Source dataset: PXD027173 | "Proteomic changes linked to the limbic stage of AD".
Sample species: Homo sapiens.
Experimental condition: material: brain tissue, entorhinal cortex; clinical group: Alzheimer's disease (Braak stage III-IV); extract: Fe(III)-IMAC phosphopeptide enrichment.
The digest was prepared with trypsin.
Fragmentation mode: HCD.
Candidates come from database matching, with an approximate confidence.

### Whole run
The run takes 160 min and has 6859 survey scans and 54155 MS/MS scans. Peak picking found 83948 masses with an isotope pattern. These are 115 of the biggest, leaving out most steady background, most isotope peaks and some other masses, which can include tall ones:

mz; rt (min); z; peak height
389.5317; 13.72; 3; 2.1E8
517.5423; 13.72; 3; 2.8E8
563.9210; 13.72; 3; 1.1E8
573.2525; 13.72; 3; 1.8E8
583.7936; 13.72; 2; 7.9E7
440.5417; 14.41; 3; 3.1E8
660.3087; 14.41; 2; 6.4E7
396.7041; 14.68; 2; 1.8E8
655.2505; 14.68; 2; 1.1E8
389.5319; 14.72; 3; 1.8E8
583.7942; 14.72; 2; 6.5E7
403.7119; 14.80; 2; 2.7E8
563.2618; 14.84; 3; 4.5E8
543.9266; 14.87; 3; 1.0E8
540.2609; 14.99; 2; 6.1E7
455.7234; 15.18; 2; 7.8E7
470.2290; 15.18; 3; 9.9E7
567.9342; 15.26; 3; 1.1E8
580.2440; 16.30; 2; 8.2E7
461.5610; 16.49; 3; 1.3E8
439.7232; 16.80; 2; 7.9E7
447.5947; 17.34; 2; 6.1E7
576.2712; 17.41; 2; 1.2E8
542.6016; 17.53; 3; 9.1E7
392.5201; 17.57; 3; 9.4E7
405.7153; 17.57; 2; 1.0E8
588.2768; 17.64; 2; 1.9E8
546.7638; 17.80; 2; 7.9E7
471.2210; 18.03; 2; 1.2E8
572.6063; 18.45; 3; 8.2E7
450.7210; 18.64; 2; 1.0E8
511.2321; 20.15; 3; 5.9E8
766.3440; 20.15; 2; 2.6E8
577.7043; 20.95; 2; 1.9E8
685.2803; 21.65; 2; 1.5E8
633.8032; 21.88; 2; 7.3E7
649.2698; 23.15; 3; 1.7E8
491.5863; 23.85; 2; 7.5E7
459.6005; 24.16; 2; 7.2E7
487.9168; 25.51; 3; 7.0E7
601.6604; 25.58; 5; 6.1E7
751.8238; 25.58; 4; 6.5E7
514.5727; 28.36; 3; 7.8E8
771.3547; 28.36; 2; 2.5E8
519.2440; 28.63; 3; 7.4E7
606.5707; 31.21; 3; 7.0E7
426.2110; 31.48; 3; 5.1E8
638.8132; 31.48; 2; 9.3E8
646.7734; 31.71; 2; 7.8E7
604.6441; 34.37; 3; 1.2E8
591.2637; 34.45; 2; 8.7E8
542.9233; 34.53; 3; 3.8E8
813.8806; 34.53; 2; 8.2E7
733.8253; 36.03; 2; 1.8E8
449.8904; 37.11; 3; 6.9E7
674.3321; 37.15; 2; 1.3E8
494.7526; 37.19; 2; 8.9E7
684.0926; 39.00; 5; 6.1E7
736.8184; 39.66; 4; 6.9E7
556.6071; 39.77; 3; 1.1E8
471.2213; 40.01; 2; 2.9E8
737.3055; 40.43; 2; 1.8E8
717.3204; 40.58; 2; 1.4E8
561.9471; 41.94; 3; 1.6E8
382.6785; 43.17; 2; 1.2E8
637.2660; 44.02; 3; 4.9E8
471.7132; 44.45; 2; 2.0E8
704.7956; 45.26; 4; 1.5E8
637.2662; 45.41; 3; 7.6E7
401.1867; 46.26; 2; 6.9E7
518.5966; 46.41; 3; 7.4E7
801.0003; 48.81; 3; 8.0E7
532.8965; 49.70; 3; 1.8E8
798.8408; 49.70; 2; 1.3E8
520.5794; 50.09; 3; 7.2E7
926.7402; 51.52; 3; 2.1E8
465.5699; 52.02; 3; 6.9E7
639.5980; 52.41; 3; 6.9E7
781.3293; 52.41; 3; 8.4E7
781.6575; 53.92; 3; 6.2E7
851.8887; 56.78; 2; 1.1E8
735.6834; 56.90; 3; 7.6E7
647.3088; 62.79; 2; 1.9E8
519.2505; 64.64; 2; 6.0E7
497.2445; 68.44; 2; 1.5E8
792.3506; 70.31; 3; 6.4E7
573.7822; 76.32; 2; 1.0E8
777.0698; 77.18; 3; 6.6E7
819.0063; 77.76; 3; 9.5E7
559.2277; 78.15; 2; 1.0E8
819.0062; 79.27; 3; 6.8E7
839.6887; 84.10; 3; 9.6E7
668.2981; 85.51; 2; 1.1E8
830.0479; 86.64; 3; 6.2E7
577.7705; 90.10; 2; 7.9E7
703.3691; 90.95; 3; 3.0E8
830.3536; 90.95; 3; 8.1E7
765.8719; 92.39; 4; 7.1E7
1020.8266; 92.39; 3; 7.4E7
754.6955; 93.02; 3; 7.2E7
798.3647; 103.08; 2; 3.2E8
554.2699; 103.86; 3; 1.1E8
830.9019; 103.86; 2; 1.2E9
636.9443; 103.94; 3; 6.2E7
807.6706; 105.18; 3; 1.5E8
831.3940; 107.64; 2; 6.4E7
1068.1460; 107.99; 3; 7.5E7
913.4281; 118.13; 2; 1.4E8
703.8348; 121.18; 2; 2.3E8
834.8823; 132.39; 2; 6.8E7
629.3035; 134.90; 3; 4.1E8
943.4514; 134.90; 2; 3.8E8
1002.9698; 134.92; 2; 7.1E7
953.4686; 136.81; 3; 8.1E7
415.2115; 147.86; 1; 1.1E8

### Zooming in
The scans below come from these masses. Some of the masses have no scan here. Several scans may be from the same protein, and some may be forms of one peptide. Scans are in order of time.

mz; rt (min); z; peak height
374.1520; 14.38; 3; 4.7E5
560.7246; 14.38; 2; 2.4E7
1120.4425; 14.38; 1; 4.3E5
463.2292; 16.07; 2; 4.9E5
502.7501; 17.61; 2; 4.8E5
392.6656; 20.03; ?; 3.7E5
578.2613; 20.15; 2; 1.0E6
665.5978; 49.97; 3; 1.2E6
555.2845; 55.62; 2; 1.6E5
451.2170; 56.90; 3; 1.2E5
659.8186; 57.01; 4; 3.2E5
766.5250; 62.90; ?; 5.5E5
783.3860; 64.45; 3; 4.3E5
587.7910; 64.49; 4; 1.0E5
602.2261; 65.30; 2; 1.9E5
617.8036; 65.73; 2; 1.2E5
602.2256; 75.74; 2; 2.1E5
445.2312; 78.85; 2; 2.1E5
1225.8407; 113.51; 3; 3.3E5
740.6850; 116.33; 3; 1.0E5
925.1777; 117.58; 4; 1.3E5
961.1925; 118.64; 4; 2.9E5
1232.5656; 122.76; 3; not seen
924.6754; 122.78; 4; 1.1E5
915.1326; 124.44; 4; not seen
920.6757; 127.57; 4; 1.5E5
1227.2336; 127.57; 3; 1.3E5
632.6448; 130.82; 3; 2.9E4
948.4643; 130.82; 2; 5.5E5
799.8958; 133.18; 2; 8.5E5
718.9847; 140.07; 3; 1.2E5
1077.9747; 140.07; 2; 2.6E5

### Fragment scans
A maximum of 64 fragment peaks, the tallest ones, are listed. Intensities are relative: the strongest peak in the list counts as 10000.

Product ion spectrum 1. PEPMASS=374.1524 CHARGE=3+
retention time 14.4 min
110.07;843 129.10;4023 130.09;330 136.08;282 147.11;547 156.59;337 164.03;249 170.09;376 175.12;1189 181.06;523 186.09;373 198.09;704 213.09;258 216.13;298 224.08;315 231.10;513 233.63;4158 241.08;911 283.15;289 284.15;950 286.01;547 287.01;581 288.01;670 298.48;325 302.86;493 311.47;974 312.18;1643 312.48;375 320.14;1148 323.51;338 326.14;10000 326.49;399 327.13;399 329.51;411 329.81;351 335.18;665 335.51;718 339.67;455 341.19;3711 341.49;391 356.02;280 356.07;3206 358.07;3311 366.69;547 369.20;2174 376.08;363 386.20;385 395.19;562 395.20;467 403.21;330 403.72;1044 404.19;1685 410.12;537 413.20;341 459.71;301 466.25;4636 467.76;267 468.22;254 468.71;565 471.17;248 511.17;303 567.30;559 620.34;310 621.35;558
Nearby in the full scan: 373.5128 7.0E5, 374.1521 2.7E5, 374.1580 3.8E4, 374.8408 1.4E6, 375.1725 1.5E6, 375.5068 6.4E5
Assignments: 466.25 (y4) | 233.63 (y4++) | 369.20 (y3) | 404.19 (y7-H2O++) | 312.18 (y2) | 175.12 (y1) | 284.15 (y5++) | 110.07 (imm(H)) | 198.09 (b2-H3PO4) | 468.71 (y8-NH3++) | 567.30 (y5) | 339.67 (y6-H2O++) | 327.13 (b3-H3PO4) | 341.49 (p-H3PO4+++) | 413.20 (y7++) | 156.59 (y2++) | 468.22 (y8-H2O++)
Candidate: S[Phospho]QEETPGHR (good) / SQEET[Phospho]PGHR (speculative)
The site of the modification is ambiguous.
From: Neurosecretory protein VGF (VGF, O15240)

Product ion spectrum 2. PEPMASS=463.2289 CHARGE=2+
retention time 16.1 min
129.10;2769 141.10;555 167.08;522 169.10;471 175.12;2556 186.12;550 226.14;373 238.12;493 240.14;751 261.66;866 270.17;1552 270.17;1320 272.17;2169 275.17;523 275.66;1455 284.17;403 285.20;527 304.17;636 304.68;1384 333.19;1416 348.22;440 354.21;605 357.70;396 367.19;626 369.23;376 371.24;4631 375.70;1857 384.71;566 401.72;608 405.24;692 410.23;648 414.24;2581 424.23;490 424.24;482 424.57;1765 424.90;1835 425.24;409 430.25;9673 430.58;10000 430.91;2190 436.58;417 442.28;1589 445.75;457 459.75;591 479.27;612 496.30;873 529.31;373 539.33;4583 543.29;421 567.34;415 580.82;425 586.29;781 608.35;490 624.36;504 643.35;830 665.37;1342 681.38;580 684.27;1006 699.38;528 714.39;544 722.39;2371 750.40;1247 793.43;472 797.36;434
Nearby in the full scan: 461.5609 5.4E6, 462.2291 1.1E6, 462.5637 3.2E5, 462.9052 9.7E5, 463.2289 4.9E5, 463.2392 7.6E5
Assignments: 414.24 (p-H3PO4++) | 175.12 (y1) | 272.17 (y2) | 684.27 (y6) | 586.29 (y6-H3PO4) | 699.38 (y7-H3PO4) | 797.36 (y7)
Candidate: KLSASS[Phospho]PR (tentative) / KLS[Phospho]ASSPR (speculative) / KLSAS[Phospho]SPR (speculative)
The site of the modification is ambiguous.
From: Zinc finger MYND domain-containing protein 11 (ZMYND11, Q15326)

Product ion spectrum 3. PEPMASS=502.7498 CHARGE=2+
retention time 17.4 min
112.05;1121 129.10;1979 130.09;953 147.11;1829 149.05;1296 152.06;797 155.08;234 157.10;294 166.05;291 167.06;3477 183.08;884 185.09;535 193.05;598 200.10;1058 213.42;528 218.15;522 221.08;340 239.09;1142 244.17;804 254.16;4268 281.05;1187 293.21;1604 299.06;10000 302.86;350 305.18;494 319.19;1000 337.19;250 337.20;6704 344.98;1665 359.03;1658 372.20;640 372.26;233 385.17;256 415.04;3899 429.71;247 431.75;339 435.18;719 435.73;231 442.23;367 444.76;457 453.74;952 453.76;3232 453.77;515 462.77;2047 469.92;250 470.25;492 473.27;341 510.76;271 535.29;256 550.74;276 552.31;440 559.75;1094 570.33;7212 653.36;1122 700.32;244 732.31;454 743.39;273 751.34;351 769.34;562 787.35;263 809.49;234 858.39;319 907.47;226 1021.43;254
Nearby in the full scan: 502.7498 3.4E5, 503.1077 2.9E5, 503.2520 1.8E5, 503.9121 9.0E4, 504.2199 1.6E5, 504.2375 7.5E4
Assignments: 570.33 (y6) | 337.20 (b3-H3PO4) | 254.16 (b2) | 453.76 (p-H3PO4++) | 129.10 (y1-H2O) | 147.11 (y1) | 653.36 (y7-H3PO4) | 130.09 (y1-NH3) | 435.18 (b3) | 769.34 (b7-H2O) | 218.15 (y2) | 305.18 (y3) | 552.31 (y6-H2O) | 751.34 (y7) | 473.27 (y5) | 858.39 (b8) | 787.35 (b7) | 385.17 (b7-H2O++) | 700.32 (b6)
Candidate: RPT[Phospho]PPASAK (firm)
From: Voltage-dependent L-type calcium channel subunit beta-1 (CACNB1, Q02641)

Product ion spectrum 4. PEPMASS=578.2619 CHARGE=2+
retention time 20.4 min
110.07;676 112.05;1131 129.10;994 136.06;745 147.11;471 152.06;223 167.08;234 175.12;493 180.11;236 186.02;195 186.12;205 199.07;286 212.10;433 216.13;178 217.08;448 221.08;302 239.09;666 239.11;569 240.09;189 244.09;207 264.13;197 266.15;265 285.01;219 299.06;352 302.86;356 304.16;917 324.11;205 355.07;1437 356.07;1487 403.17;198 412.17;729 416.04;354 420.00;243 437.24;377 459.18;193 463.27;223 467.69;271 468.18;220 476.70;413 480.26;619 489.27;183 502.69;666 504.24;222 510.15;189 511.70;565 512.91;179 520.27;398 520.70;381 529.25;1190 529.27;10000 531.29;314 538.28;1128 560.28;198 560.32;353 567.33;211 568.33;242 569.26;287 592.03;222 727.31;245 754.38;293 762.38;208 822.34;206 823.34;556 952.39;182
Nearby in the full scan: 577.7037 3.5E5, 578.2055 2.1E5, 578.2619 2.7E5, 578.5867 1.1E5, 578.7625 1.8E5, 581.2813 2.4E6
Assignments: none
Candidate: none found

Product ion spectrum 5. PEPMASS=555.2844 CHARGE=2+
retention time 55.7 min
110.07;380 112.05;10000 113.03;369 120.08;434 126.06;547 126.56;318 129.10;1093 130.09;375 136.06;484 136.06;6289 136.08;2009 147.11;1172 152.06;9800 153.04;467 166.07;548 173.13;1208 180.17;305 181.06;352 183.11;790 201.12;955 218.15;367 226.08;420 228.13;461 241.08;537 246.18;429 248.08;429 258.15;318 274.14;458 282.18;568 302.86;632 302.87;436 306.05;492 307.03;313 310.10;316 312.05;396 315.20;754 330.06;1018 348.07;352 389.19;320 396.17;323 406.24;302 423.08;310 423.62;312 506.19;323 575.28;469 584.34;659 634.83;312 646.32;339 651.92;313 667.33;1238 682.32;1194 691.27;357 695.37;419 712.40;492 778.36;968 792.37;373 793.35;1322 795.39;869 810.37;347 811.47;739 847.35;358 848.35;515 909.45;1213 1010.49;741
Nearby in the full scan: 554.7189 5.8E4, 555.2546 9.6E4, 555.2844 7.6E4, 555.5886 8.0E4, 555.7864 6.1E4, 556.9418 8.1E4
Assignments: 793.35 (y7-NH3) | 909.45 (y8) | 173.13 (a2) | 682.32 (y6) | 147.11 (y1) | 129.10 (y1-H2O) | 201.12 (b2) | 183.11 (b2-H2O) | 315.20 (y3) | 1010.49 (y9) | 811.47 (y8-H3PO4) | 584.34 (y6-H3PO4) | 282.18 (b3-H2O) | 712.40 (y7-H3PO4) | 130.09 (y1-NH3) | 792.37 (y7-H2O) | 218.15 (y2) | 810.37 (y7) | 406.24 (y8-H3PO4++)
Candidate: VTVQSLS[Phospho]PAK (good) / VTVQS[Phospho]LSPAK (speculative)
The site of the modification is ambiguous.
From: Striated muscle preferentially expressed protein kinase (SPEG, Q15772)

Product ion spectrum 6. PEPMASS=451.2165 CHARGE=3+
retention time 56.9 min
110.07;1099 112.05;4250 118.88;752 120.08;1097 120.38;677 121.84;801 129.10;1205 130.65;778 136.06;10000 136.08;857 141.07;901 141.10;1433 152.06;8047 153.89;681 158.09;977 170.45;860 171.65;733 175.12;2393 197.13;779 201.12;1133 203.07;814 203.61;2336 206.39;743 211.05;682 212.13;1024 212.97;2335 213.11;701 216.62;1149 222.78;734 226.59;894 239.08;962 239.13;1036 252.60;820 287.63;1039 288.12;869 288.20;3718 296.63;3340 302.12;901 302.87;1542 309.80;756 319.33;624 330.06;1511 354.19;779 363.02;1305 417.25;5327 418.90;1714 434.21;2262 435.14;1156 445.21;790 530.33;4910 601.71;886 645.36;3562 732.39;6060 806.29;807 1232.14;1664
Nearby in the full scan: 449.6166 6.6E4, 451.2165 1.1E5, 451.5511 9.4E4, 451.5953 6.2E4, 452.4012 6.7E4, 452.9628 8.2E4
Assignments: 732.39 (y6) | 417.25 (y3) | 530.33 (y4) | 288.20 (y2) | 645.36 (y5) | 175.12 (y1) | 435.14 (b3-NH3) | 158.09 (y1-NH3) | 302.12 (b5-NH3++) | 226.59 (b3++) | 445.21 (p-H2O+++) | 354.19 (b3-H3PO4)
Candidate: QRS[Phospho]PASDLELR (firm)
From: Striated muscle preferentially expressed protein kinase (SPEG, Q15772)

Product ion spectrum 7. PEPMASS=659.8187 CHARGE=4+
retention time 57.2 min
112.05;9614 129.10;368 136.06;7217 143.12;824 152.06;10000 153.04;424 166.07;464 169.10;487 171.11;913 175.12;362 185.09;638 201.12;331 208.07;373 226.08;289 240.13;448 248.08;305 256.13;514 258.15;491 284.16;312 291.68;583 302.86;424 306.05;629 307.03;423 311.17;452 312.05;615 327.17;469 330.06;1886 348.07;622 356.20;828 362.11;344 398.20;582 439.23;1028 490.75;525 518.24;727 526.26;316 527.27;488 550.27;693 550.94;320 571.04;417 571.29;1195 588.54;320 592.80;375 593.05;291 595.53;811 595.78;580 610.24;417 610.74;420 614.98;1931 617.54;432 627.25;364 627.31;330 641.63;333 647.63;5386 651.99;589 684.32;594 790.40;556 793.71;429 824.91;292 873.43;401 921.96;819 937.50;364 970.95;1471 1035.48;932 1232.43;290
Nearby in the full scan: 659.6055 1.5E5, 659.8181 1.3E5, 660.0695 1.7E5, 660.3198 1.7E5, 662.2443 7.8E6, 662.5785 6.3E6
Assignments: 647.63 (y18+++) | 970.95 (y18++) | 439.23 (int PAAAQ) | 171.11 (b2) | 356.20 (y6++) | 143.12 (a2) | 921.96 (y18-H3PO4++) | 595.53 (y23++++) | 291.68 (y5++) | 398.20 (int KPGD) | 595.78 (y23++++ isotope) | 790.40 (y15++) | 490.75 (y9++) | 256.13 (int SPA) | 258.15 (b3) | 527.27 (y15+++) | 327.17 (int SPAA) | 311.17 (int PAAA) | 240.13 (b3-H2O) | 793.71 (y23+++) | 175.12 (y1) | 362.11 (int PPS[Phospho]) | 284.16 (int VSP) | 824.91 (y16-H3PO4++)
Candidate: AVSPAAAQPPS[Phospho]PSSAEKPGDEPGRPR (good)
From: Striated muscle preferentially expressed protein kinase (SPEG, Q15772)

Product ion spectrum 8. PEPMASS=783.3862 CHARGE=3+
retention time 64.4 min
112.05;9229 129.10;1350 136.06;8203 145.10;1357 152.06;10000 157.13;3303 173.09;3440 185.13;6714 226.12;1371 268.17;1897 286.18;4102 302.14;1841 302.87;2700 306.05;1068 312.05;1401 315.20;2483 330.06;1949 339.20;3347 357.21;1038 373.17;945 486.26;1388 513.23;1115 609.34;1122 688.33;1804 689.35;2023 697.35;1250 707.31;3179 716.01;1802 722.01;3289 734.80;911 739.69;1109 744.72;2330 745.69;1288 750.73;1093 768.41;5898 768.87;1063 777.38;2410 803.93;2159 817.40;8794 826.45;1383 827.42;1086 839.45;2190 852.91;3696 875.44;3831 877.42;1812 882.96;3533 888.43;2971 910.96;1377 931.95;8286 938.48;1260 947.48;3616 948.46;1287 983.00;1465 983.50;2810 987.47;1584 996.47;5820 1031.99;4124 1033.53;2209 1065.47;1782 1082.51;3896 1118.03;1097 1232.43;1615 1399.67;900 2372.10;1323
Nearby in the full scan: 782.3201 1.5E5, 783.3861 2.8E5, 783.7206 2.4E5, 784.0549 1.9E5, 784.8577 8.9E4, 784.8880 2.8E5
Assignments: 817.40 (y16++) | 931.95 (y19++) | 185.13 (b2) | 768.41 (y16-H3PO4++) | 996.47 (y20++) | 1031.99 (y21++) | 286.18 (b3) | 1082.51 (y22++) | 852.91 (y17++) | 947.48 (y20-H3PO4++) | 882.96 (y19-H3PO4++) | 173.09 (int AT) | 339.20 (b4-H2O) | 157.13 (a2) | 722.01 (y22+++) | 707.31 (y6) | 888.43 (y18++) | 983.50 (y21-H3PO4++ isotope) | 315.20 (y3) | 777.38 (p-H2O+++) | 1033.53 (y22-H3PO4++) | 839.45 (y18-H3PO4++) | 803.93 (y17-H3PO4++) | 268.17 (b3-H2O) | 302.14 (int TAE) | 877.42 (y8) | 688.33 (y21+++) | 987.47 (y20-H2O++) | 983.00 (y21-H3PO4++) | 486.26 (b5) | 226.12 (int PQ) | 145.10 (int AT-CO) | 129.10 (y1-H2O) | 745.69 (y23+++) | 948.46 (y9) | 697.35 (b8-H2O) | 609.34 (y6-H3PO4) | 1118.03 (y23++) | 750.73 (p-H3PO4+++) | 768.87 (y15++) | 357.21 (b4) | 373.17 (int ATAE) | 1399.67 (y14)
Candidate: LATAESAAPHGSLGHAGLPQS[Phospho]PAK (firm)
From: Voltage-dependent P/Q-type calcium channel subunit alpha-1A (CACNA1A, O00555)

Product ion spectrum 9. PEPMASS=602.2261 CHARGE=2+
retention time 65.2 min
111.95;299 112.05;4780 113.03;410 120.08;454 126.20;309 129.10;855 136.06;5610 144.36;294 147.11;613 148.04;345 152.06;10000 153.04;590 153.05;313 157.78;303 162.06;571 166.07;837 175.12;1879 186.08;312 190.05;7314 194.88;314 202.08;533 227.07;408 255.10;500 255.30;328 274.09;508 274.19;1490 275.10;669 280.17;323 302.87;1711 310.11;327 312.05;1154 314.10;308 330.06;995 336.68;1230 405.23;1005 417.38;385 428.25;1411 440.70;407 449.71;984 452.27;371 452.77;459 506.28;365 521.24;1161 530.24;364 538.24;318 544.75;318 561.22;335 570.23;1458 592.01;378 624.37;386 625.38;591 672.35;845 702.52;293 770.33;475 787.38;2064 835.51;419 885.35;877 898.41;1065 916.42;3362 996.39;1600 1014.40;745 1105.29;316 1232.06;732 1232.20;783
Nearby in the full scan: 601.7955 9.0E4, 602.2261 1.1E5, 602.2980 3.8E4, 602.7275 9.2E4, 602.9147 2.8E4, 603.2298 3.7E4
Assignments: 190.05 (b1) | 916.42 (y8-H3PO4) | 787.38 (y7-H3PO4) | 175.12 (y1) | 996.39 (y8-H2O) | 274.19 (y2) | 570.23 (p-CH4SO++) | 336.68 (y6-H3PO4++) | 405.23 (y3) | 885.35 (y7) | 672.35 (y6-H3PO4) | 1014.40 (y8) | 162.06 (a1) | 255.10 (b2-CH4SO) | 770.33 (y6) | 506.28 (y4)
Candidate: [Acetyl]-M[Oxidation]EDS[Phospho]PTMVR (firm)
From: Urea transporter 1 (SLC14A1, Q13336)

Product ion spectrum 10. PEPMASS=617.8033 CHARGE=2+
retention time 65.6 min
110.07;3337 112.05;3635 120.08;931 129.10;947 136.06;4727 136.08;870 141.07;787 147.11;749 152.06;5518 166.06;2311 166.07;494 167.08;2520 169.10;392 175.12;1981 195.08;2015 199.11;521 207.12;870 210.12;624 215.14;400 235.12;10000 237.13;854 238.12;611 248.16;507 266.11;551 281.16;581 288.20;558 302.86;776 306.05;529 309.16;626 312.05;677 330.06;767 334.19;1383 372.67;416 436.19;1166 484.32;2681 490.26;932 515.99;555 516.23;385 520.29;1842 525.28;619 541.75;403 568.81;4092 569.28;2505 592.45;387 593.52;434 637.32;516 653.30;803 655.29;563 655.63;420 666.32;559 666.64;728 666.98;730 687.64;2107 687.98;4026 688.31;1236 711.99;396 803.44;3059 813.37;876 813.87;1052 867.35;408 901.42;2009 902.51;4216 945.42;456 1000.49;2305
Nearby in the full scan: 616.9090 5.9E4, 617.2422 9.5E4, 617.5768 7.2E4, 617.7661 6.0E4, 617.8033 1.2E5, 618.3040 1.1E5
Assignments: 235.12 (b2) | 902.51 (y8-H3PO4) | 568.81 (p-H3PO4++) | 110.07 (imm(H)) | 803.44 (y7-H3PO4) | 484.32 (y4) | 569.28 (y9++) | 1000.49 (y8) | 901.42 (y7) | 175.12 (y1) | 520.29 (y9-H3PO4++) | 334.19 (b3) | 136.08 (imm(Y)) | 207.12 (a2) | 237.13 (int HV) | 653.30 (b6-H3PO4) | 288.20 (y2)
Candidate: PHVSYS[Phospho]PVIR (tentative) / PHVS[Phospho]YSPVIR (speculative)
The site of the modification is ambiguous.
From: Voltage-dependent P/Q-type calcium channel subunit alpha-1A (CACNA1A, O00555)

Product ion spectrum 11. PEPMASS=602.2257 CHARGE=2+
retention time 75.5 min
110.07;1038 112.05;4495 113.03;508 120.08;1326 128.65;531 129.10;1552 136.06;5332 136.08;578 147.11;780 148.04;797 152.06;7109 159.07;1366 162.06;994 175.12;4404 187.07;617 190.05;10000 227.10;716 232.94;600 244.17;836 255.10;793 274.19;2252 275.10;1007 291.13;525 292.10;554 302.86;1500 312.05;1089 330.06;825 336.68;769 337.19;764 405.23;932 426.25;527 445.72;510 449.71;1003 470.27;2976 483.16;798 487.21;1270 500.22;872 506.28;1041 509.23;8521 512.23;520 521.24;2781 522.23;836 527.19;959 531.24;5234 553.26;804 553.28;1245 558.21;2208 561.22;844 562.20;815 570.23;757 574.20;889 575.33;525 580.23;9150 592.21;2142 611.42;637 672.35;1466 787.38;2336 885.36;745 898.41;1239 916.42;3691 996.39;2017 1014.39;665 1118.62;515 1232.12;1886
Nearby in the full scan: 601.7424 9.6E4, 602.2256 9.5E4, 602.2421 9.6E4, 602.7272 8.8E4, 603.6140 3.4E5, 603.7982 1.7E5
The same precursor as scan 9, but 10 min later. Recurring here: that scan's b1, y1, y2, y3, y4, y7 and y8.
Assignments: 190.05 (b1) | 175.12 (y1) | 916.42 (y8-H3PO4) | 787.38 (y7-H3PO4) | 274.19 (y2) | 996.39 (y8-H2O) | 672.35 (y6-H3PO4) | 506.28 (y4) | 162.06 (a1) | 405.23 (y3) | 255.10 (b2-CH4SO) | 336.68 (y6-H3PO4++) | 570.23 (p-CH4SO++) | 885.36 (y7) | 1014.39 (y8)
Candidate: [Acetyl]-M[Oxidation]EDS[Phospho]PTMVR (firm)
From: Urea transporter 1 (SLC14A1, Q13336)

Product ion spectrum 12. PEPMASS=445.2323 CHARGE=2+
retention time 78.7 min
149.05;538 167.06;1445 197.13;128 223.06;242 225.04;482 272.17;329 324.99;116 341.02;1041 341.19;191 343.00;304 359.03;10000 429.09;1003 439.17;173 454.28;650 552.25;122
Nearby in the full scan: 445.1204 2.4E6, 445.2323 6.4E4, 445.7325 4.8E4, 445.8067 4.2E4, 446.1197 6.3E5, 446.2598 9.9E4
Assignments: 454.28 (y4-H3PO4) | 272.17 (y2) | 197.13 (a2) | 552.25 (y4)
Candidate: [Gln->pyro-Glu]-QLLS[Phospho]IPR (good)
From: Striated muscle preferentially expressed protein kinase (SPEG, Q15772)

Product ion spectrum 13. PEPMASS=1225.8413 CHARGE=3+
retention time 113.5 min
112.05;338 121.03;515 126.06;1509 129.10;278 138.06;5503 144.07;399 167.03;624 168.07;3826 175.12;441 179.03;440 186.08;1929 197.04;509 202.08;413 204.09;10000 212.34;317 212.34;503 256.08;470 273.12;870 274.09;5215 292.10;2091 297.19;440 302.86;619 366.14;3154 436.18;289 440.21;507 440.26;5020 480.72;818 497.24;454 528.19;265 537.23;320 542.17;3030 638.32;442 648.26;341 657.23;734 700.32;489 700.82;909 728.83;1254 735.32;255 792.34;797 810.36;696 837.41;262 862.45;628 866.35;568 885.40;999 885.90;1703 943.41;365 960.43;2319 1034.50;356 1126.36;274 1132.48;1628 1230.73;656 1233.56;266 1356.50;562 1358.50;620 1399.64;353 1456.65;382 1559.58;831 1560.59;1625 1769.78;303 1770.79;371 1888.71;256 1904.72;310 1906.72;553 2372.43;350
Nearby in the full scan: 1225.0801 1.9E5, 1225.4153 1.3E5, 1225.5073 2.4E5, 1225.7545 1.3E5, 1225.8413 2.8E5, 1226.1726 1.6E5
Assignments: 440.26 (y4) | 960.43 (y10) | 885.90 (y19++ isotope) | 1132.48 (y12) | 728.83 (y16++) | 885.40 (y19++) | 700.82 (y15++ isotope) | 273.12 (b3) | 480.72 (y10++) | 792.34 (y8) | 862.45 (y10-H3PO4) | 440.21 (int PGLGD) | 700.32 (y15++) | 175.12 (y1) | 202.08 (b2) | 1456.65 (y16) | 1770.79 (y19 isotope) | 1034.50 (y12-H3PO4) | 1399.64 (y15) | 648.26 (b6-H2O) | 537.23 (b5) | 1904.72 (b17) | 1769.78 (y19) | 436.18 (b4) | 735.32 (y7)
Candidate: NSAYTELGDSC[Carbamidomethyl]VDM[Oxidation]ETDPSEGPGLGDPAGGGT[Phospho]PPAR at M+2 (good)
From: Voltage-dependent L-type calcium channel subunit beta-1 (CACNB1, Q02641)

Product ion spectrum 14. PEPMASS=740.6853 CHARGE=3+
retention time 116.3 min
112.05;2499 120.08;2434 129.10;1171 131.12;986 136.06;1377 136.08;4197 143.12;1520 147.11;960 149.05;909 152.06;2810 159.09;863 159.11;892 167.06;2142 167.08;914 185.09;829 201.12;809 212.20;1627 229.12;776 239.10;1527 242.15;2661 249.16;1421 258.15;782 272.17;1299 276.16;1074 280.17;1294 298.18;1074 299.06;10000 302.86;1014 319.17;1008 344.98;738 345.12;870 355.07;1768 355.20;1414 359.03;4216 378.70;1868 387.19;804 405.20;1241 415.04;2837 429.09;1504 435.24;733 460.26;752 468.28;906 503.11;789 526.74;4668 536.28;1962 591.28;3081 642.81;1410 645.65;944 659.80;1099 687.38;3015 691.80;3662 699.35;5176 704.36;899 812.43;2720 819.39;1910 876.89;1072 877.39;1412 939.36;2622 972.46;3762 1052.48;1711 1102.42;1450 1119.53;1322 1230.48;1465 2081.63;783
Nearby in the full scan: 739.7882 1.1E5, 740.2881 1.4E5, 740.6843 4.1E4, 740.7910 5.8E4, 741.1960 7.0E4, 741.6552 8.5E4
Assignments: 526.74 (y10++) | 687.38 (y7) | 378.70 (y8-H3PO4++) | 1052.48 (y10) | 143.12 (a2) | 355.20 (b4) | 877.39 (y17++ isotope) | 876.89 (y17++) | 319.17 (y3) | 468.28 (b5)
Candidate: GIPSLPC[Carbamidomethyl]SPASTPTS[Phospho]PSALGSR (good)
From: E3 ubiquitin-protein ligase NEURL1 (NEURL1, O76050)

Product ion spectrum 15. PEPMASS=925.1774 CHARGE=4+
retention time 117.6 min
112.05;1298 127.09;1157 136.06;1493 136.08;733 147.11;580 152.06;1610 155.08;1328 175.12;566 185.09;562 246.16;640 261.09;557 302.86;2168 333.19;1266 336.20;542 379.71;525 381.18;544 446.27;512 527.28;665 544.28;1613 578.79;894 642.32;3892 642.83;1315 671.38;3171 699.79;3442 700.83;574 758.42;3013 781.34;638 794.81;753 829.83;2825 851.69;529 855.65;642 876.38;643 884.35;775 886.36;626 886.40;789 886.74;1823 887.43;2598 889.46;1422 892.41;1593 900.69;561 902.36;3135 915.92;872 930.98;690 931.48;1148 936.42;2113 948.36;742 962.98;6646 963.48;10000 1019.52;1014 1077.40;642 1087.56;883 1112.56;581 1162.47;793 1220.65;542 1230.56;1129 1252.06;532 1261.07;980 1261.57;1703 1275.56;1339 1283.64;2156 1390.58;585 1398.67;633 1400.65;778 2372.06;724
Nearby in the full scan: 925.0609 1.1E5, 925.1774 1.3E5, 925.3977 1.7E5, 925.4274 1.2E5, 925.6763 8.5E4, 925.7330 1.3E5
Assignments: 963.48 (y19++ isotope) | 962.98 (y19++) | 1283.64 (y13) | 931.48 (y19-CH4SO++ isotope) | 1019.52 (y20++) | 948.36 (b8) | 930.98 (y19-CH4SO++) | 1077.40 (b9) | 1398.67 (y14) | 147.11 (y1) | 261.09 (b2)
Candidate: MEPPS[Phospho]PTQEGGPGQNALPSTQLDPGGALM[Oxidation]AHESGLK at M+2 (tentative)
From: Voltage-dependent P/Q-type calcium channel subunit alpha-1A (CACNA1A, O00555), if the peptide is right

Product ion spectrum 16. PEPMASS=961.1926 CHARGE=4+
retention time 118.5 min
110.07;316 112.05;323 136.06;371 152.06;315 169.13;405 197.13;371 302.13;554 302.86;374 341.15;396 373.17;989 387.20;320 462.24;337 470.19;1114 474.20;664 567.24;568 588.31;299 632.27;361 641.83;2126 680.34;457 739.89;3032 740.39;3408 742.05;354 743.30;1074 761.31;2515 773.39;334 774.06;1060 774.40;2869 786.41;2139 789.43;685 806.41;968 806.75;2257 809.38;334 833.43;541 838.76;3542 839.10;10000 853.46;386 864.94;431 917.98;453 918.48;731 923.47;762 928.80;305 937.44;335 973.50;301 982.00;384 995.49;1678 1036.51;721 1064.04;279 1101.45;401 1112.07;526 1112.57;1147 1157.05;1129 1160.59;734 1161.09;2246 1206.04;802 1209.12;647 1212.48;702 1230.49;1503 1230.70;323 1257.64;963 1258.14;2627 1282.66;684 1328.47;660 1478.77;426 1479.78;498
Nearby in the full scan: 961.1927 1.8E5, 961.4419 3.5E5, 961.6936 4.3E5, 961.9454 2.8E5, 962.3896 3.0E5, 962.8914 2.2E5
Assignments: 839.10 (y22+++ isotope) | 838.76 (y22+++) | 740.39 (y13++ isotope) | 739.89 (y13++) | 774.40 (y20+++ isotope) | 1258.14 (y22++ isotope) | 761.31 (b8-H3PO4) | 806.75 (y21+++ isotope) | 786.41 (y7) | 641.83 (y11++) | 1230.49 (b12-H3PO4) | 1112.57 (y19++ isotope) | 470.19 (int EPDQ) | 774.06 (y20+++) | 806.41 (y21+++) | 1257.64 (y22++) | 923.47 (y8) | 1160.59 (y20++) | 918.48 (y16++ isotope) | 789.43 (y14++) | 1282.66 (y11) | 474.20 (b5-H3PO4) | 1328.47 (b12) | 1209.12 (y21++) | 567.24 (int PDQEP) | 1112.07 (y19++) | 1479.78 (y13 isotope) | 680.34 (int PPPPYQ) | 917.98 (y16++) | 1478.77 (y13) | 1101.45 (b11-H3PO4) | 341.15 (int PDQ) | 853.46 (y15++) | 982.00 (y17++) | 632.27 (b7-H3PO4) | 462.24 (y8++) | 387.20 (y3-NH3) | 110.07 (imm(H)) | 973.50 (y17-NH3++) | 588.31 (y5)
Candidate: AS[Phospho]FGEGTEPDQEPPPPYQEQVPVPVYHPTPSQTR (fair) / ASFGEGT[Phospho]EPDQEPPPPYQEQVPVPVYHPTPSQTR (speculative)
The site of the modification is ambiguous.
From: RING finger protein 11 (RNF11, Q9Y3C5)

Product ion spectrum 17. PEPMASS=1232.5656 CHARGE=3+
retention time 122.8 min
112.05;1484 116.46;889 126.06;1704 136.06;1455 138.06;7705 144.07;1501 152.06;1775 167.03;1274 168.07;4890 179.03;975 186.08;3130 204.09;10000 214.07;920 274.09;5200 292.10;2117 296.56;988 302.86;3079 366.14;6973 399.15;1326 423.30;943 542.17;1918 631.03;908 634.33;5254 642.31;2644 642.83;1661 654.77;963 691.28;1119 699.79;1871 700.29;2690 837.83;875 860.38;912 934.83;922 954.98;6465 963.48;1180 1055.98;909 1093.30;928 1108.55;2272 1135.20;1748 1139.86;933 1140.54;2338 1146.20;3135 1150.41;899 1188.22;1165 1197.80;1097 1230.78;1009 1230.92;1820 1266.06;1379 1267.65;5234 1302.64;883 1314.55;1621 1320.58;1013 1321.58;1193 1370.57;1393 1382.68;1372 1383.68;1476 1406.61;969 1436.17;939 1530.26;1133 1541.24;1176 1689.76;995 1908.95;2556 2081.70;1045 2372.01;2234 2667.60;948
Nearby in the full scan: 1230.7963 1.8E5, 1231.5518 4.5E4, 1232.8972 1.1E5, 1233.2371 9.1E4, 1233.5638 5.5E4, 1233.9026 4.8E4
Assignments: 954.98 (y19++) | 634.33 (y13++) | 1267.65 (y13) | 1908.95 (y19) | 1140.54 (y34+++) | 1383.68 (y14 isotope) | 1382.68 (y14) | 1689.76 (b17-H3PO4) | 1150.41 (b10)
Candidate: M[Oxidation]EPPS[Phospho]PTQEGGPGQNALPSTQLDPGGALMAHESGLK (tentative) / M[Oxidation]EPPSPT[Phospho]QEGGPGQNALPSTQLDPGGALMAHESGLK (speculative)
The site of the modification is ambiguous.
From: Voltage-dependent P/Q-type calcium channel subunit alpha-1A (CACNA1A, O00555), if the peptide is right

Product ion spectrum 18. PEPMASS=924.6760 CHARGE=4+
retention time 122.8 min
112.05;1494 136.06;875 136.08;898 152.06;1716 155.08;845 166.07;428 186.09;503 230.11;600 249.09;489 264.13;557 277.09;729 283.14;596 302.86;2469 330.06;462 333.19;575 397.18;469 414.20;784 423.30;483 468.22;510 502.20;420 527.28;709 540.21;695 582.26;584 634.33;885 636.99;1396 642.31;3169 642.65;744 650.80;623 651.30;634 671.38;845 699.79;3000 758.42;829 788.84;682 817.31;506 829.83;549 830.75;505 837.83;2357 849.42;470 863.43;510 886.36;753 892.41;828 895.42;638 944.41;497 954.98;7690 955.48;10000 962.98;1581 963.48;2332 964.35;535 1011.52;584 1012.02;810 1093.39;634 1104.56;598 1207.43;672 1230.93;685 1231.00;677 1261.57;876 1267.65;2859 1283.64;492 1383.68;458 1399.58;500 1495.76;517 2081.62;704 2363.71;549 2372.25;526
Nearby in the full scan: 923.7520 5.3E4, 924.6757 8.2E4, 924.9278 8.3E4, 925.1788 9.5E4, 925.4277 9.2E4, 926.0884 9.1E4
Assignments: 955.48 (y19++ isotope) | 954.98 (y19++) | 642.31 (int PSTQLD) | 1267.65 (y13) | 636.99 (y19+++) | 634.33 (y13++) | 1012.02 (y20++ isotope) | 414.20 (int PSTQ) | 277.09 (b2) | 527.28 (int PSTQL) | 540.21 (b5-H3PO4) | 1207.43 (b11) | 1093.39 (b9) | 283.14 (int PGQ) | 1011.52 (y20++) | 964.35 (b8) | 1495.76 (y15) | 468.22 (int PGQNA) | 186.09 (int GGA) | 249.09 (a2) | 849.42 (y26+++) | 397.18 (int PGQN)
Candidate: M[Oxidation]EPPS[Phospho]PTQEGGPGQNALPSTQLDPGGALMAHESGLK (good)
From: Voltage-dependent P/Q-type calcium channel subunit alpha-1A (CACNA1A, O00555)

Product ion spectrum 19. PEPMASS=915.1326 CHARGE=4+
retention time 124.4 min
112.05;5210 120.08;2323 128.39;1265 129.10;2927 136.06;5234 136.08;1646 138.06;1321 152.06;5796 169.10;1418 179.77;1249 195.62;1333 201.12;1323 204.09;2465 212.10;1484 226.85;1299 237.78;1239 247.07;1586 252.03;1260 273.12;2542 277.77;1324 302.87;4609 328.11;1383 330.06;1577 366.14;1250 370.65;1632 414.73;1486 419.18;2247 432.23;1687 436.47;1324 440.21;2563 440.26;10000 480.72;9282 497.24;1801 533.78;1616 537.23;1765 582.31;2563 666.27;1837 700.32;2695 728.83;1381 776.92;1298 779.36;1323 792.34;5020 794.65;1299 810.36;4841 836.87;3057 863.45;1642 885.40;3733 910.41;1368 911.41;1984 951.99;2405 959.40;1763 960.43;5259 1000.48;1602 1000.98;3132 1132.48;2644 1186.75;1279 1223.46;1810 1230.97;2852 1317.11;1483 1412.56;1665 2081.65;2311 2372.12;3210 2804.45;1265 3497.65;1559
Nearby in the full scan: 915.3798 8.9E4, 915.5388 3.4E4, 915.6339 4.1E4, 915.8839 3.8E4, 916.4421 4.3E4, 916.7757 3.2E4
Assignments: 440.26 (y4) | 480.72 (y10++) | 960.43 (y10) | 792.34 (y8) | 885.40 (y19++) | 836.87 (y18++) | 700.32 (y15++) | 1132.48 (y12) | 440.21 (int PGLGD) | 273.12 (b3) | 666.27 (b6) | 537.23 (b5) | 1412.56 (b13) | 136.08 (imm(Y)) | 212.10 (int GPG) | 728.83 (y16++) | 779.36 (b7)
Candidate: NSAYTELGDSC[Carbamidomethyl]VDMETDPSEGPGLGDPAGGGT[Phospho]PPAR (good)
From: Voltage-dependent L-type calcium channel subunit beta-1 (CACNB1, Q02641)

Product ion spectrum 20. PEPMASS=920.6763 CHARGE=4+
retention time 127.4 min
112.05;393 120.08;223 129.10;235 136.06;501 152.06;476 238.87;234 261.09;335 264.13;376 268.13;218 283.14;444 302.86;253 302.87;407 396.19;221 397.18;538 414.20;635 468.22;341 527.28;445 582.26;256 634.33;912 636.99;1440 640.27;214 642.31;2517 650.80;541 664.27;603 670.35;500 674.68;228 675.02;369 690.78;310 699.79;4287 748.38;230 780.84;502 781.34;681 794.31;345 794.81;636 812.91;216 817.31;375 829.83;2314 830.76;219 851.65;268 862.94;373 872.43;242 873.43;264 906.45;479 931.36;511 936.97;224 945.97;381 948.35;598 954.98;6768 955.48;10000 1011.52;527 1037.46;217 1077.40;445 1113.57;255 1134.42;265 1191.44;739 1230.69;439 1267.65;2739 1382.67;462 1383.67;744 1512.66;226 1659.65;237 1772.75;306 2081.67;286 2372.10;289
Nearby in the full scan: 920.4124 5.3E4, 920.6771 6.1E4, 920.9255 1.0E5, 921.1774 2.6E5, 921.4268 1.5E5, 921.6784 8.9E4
Against scan 18, this peptide measures about 16.00 Da lighter. Recurring here: scan 18's y13, y13++, y19++, y19+++ and y20++. Moved by the same mass: scan 18's b2 to 261.09, b8 to 948.35, b9 to 1077.40, b11 to 1191.44.
Assignments: 955.48 (y19++ isotope) | 954.98 (y19++) | 1267.65 (y13) | 642.31 (int PSTQLD) | 636.99 (y19+++) | 634.33 (y13++) | 1383.67 (y14 isotope) | 1191.44 (b11) | 414.20 (int PSTQ) | 948.35 (b8) | 397.18 (int PGQN) | 1011.52 (y20++) | 670.35 (y6) | 906.45 (y18++) | 1382.67 (y14) | 1077.40 (b9) | 527.28 (int PSTQL) | 283.14 (int PGQ) | 945.97 (y19-H2O++) | 862.94 (y17++) | 675.02 (y20+++ isotope) | 468.22 (int PGQNA) | 261.09 (b2) | 1134.42 (b10) | 873.43 (y8 isotope) | 1113.57 (y11) | 872.43 (y8) | 129.10 (y1-H2O) | 748.38 (y15++) | 674.68 (y20+++)
Candidate: MEPPS[Phospho]PTQEGGPGQNALPSTQLDPGGALMAHESGLK (good) / MEPPSPT[Phospho]QEGGPGQNALPSTQLDPGGALMAHESGLK (speculative)
The site of the modification is ambiguous.
From: Voltage-dependent P/Q-type calcium channel subunit alpha-1A (CACNA1A, O00555)

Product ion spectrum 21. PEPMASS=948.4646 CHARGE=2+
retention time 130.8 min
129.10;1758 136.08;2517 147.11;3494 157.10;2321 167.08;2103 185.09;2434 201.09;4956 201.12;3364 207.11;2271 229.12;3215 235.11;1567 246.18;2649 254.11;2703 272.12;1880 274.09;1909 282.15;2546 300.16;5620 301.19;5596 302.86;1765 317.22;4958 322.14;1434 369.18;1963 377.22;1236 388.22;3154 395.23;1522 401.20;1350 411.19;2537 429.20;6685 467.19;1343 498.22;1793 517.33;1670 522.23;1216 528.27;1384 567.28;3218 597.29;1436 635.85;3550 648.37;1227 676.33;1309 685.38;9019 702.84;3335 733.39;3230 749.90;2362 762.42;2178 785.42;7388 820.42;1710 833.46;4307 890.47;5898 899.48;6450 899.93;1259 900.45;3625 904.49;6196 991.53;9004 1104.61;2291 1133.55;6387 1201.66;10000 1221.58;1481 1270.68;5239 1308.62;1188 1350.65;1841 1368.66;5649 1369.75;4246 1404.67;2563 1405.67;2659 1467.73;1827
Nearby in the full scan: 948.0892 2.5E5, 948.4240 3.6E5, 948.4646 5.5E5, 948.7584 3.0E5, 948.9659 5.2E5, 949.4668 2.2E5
Assignments: 1201.66 (y12) | 685.38 (y14-H3PO4++) | 991.53 (y10) | 785.42 (y16-H3PO4++) | 429.20 (b4) | 899.48 (p-H3PO4++) | 904.49 (y9) | 1368.66 (y13) | 300.16 (b3) | 1270.68 (y13-H3PO4) | 317.22 (y3) | 201.09 (int AE) | 833.46 (y8) | 1369.75 (y14-H3PO4) | 635.85 (y13-H3PO4++) | 147.11 (y1) | 201.12 (a2) | 229.12 (b2) | 246.18 (y2) | 282.15 (b3-H2O) | 411.19 (b4-H2O) | 749.90 (y15-H3PO4++) | 1104.61 (y11) | 762.42 (y7) | 1350.65 (y13-H2O) | 1467.73 (y14) | 129.10 (y1-H2O) | 517.33 (y5) | 597.29 (b6-H3PO4) | 528.27 (b5) | 401.20 (a4) | 648.37 (y6)
Candidate: EVAEVS[Phospho]PLSAANMSIAVK (firm)
From: Voltage-dependent P/Q-type calcium channel subunit alpha-1A (CACNA1A, O00555)

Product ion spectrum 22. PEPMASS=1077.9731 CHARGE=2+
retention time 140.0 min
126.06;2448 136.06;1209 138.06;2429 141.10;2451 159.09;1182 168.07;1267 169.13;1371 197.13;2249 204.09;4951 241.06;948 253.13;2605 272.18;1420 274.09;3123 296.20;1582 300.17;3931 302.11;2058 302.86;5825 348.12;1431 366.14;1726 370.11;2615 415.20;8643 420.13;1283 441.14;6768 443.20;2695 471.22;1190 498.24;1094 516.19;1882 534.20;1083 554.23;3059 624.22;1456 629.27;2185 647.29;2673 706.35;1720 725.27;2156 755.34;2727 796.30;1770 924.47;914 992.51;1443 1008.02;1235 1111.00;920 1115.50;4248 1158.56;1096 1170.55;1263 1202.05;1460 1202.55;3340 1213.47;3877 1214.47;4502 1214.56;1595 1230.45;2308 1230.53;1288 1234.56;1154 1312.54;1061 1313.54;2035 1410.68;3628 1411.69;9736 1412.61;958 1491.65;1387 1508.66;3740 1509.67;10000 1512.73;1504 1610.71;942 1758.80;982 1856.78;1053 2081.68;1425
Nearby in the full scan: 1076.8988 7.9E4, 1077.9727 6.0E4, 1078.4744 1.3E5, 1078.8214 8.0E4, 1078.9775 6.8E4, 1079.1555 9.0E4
Assignments: 415.20 (b3) | 1214.47 (y11 isotope) | 1115.50 (y11-H3PO4) | 300.17 (b2) | 1213.47 (y11) | 1508.66 (y14) | 1410.68 (y14-H3PO4) | 647.29 (b5) | 253.13 (y2) | 629.27 (b5-H2O) | 725.27 (y6) | 796.30 (y7) | 1214.56 (y12-H3PO4) | 296.20 (int PVV) | 624.22 (y5) | 348.12 (int DMT) | 272.18 (a2) | 420.13 (y3) | 159.09 (imm(W)) | 534.20 (int WDMT) | 1312.54 (y12) | 924.47 (b8-H2O)
Candidate: IWDMTPVVGC[Carbamidomethyl]SLATGFS[Phospho]PH (firm)
From: WD repeat and FYVE domain-containing protein 1 (WDFY1, Q8IWB7)

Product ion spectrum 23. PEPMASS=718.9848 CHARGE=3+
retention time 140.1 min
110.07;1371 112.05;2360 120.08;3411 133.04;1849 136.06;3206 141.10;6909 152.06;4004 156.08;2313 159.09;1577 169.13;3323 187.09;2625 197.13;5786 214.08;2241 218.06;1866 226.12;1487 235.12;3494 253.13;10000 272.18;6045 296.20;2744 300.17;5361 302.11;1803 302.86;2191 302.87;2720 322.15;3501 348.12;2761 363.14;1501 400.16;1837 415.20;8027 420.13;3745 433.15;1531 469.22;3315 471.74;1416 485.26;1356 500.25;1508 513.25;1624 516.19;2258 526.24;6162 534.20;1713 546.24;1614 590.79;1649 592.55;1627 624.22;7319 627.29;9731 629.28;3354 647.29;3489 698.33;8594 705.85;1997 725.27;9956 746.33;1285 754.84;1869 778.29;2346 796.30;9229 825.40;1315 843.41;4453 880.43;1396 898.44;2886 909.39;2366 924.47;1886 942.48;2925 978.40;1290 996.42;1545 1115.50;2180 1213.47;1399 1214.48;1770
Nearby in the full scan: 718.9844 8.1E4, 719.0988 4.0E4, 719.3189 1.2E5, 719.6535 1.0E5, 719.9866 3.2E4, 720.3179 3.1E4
Same neutral mass as scan 22, in a different charge state and at about the same time. Recurring here: scan 22's b3, b5, y2, y3, y5, y6, y7 and y11.
Assignments: 253.13 (y2) | 725.27 (y6) | 627.29 (y6-H3PO4) | 796.30 (y7) | 698.33 (y7-H3PO4) | 415.20 (b3) | 624.22 (y5) | 526.24 (y5-H3PO4) | 272.18 (a2) | 197.13 (int PV) | 300.17 (b2) | 843.41 (b7) | 420.13 (y3) | 322.15 (y3-H3PO4) | 235.12 (y2-H2O) | 647.29 (b5) | 120.08 (imm(F)) | 629.28 (b5-H2O) | 169.13 (int PV-CO) | 469.22 (y4-H3PO4) | 942.48 (b8) | 898.44 (y9-H3PO4) | 348.12 (int DMT) | 296.20 (int PVV) | 909.39 (y8) | 778.29 (y7-H2O) | 156.08 (y1) | 1115.50 (y11-H3PO4) | 705.85 (y14-H3PO4++) | 924.47 (b8-H2O) | 754.84 (y14++) | 218.06 (int GC[Carbamidomethyl]) | 133.04 (imm(C(cam))) | 302.11 (int WD) | 1214.48 (y11 isotope) | 534.20 (int WDMT) | 513.25 (int PVVGC[Carbamidomethyl]) | 546.24 (b4) | 159.09 (imm(W)) | 996.42 (y9) | 433.15 (int WDM) | 363.14 (y6++) | 1213.47 (y11) | 110.07 (imm(H)) | 825.40 (b7-H2O) | 978.40 (y9-H2O)
Candidate: IWDMTPVVGC[Carbamidomethyl]SLATGFS[Phospho]PH (firm)
From: WD repeat and FYVE domain-containing protein 1 (WDFY1, Q8IWB7)

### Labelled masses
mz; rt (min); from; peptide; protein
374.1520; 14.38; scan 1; S[Phospho]QEETPGHR (site uncertain); VGF
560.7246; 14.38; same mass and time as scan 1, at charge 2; S[Phospho]QEETPGHR (site uncertain); VGF
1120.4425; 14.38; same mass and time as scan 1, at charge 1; S[Phospho]QEETPGHR (site uncertain); VGF
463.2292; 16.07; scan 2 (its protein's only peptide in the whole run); KLSASS[Phospho]PR (site uncertain); ZMYND11 (rests on one peptide)
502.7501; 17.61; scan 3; RPT[Phospho]PPASAK; CACNB1
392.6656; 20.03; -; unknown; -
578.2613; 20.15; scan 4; unknown; -
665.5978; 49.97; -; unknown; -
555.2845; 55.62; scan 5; VTVQSLS[Phospho]PAK (site uncertain); SPEG
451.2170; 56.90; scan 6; QRS[Phospho]PASDLELR; SPEG
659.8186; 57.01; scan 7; AVSPAAAQPPS[Phospho]PSSAEKPGDEPGRPR; SPEG
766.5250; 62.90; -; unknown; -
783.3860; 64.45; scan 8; LATAESAAPHGSLGHAGLPQS[Phospho]PAK; CACNA1A
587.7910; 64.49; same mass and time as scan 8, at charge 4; LATAESAAPHGSLGHAGLPQS[Phospho]PAK; CACNA1A
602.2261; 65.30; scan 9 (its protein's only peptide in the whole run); [Acetyl]-M[Oxidation]EDS[Phospho]PTMVR; SLC14A1 (rests on one peptide)
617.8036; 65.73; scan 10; PHVSYS[Phospho]PVIR (site uncertain); CACNA1A
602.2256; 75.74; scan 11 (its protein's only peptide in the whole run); [Acetyl]-M[Oxidation]EDS[Phospho]PTMVR; SLC14A1 (rests on one peptide)
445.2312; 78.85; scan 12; [Gln->pyro-Glu]-QLLS[Phospho]IPR; SPEG
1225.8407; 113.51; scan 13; NSAYTELGDSC[Carbamidomethyl]VDM[Oxidation]ETDPSEGPGLGDPAGGGT[Phospho]PPAR at M+2; CACNB1
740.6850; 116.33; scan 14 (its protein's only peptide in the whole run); GIPSLPC[Carbamidomethyl]SPASTPTS[Phospho]PSALGSR; NEURL1 (rests on one peptide)
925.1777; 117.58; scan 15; MEPPS[Phospho]PTQEGGPGQNALPSTQLDPGGALM[Oxidation]AHESGLK at M+2 (only a guess); CACNA1A, if the peptide is right
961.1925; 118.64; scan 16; AS[Phospho]FGEGTEPDQEPPPPYQEQVPVPVYHPTPSQTR (site uncertain); RNF11
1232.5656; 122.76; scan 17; M[Oxidation]EPPS[Phospho]PTQEGGPGQNALPSTQLDPGGALMAHESGLK (uncertain); CACNA1A, if the peptide is right
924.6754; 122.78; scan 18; M[Oxidation]EPPS[Phospho]PTQEGGPGQNALPSTQLDPGGALMAHESGLK; CACNA1A
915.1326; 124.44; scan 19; NSAYTELGDSC[Carbamidomethyl]VDMETDPSEGPGLGDPAGGGT[Phospho]PPAR; CACNB1
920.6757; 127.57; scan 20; MEPPS[Phospho]PTQEGGPGQNALPSTQLDPGGALMAHESGLK (site uncertain); CACNA1A
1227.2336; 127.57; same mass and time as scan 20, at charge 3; MEPPS[Phospho]PTQEGGPGQNALPSTQLDPGGALMAHESGLK (site uncertain); CACNA1A
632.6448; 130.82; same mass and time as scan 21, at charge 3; EVAEVS[Phospho]PLSAANMSIAVK; CACNA1A
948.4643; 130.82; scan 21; EVAEVS[Phospho]PLSAANMSIAVK; CACNA1A
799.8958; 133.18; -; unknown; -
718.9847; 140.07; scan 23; IWDMTPVVGC[Carbamidomethyl]SLATGFS[Phospho]PH; WDFY1
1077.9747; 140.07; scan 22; IWDMTPVVGC[Carbamidomethyl]SLATGFS[Phospho]PH; WDFY1

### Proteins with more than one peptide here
- Scans 3, 13 and 19: 2 peptides of Voltage-dependent L-type calcium channel subunit beta-1 (CACNB1, Q02641). These scans cover residues 203-211 and 509-544 of its 598 residues.
- Scans 5, 6, 7 and 12: 4 peptides of Striated muscle preferentially expressed protein kinase (SPEG, Q15772). These scans cover residues 483-493, 547-572, 2640-2646 and 2927-2936 of its 3267 residues.
- Scans 8, 10, 18, 20 and 21: 4 peptides of Voltage-dependent P/Q-type calcium channel subunit alpha-1A (CACNA1A, O00555). These scans cover residues 744-761, 1073-1096, 1990-2025 and 2295-2304 of its 2506 residues. Scans 15 and 17 may belong here too.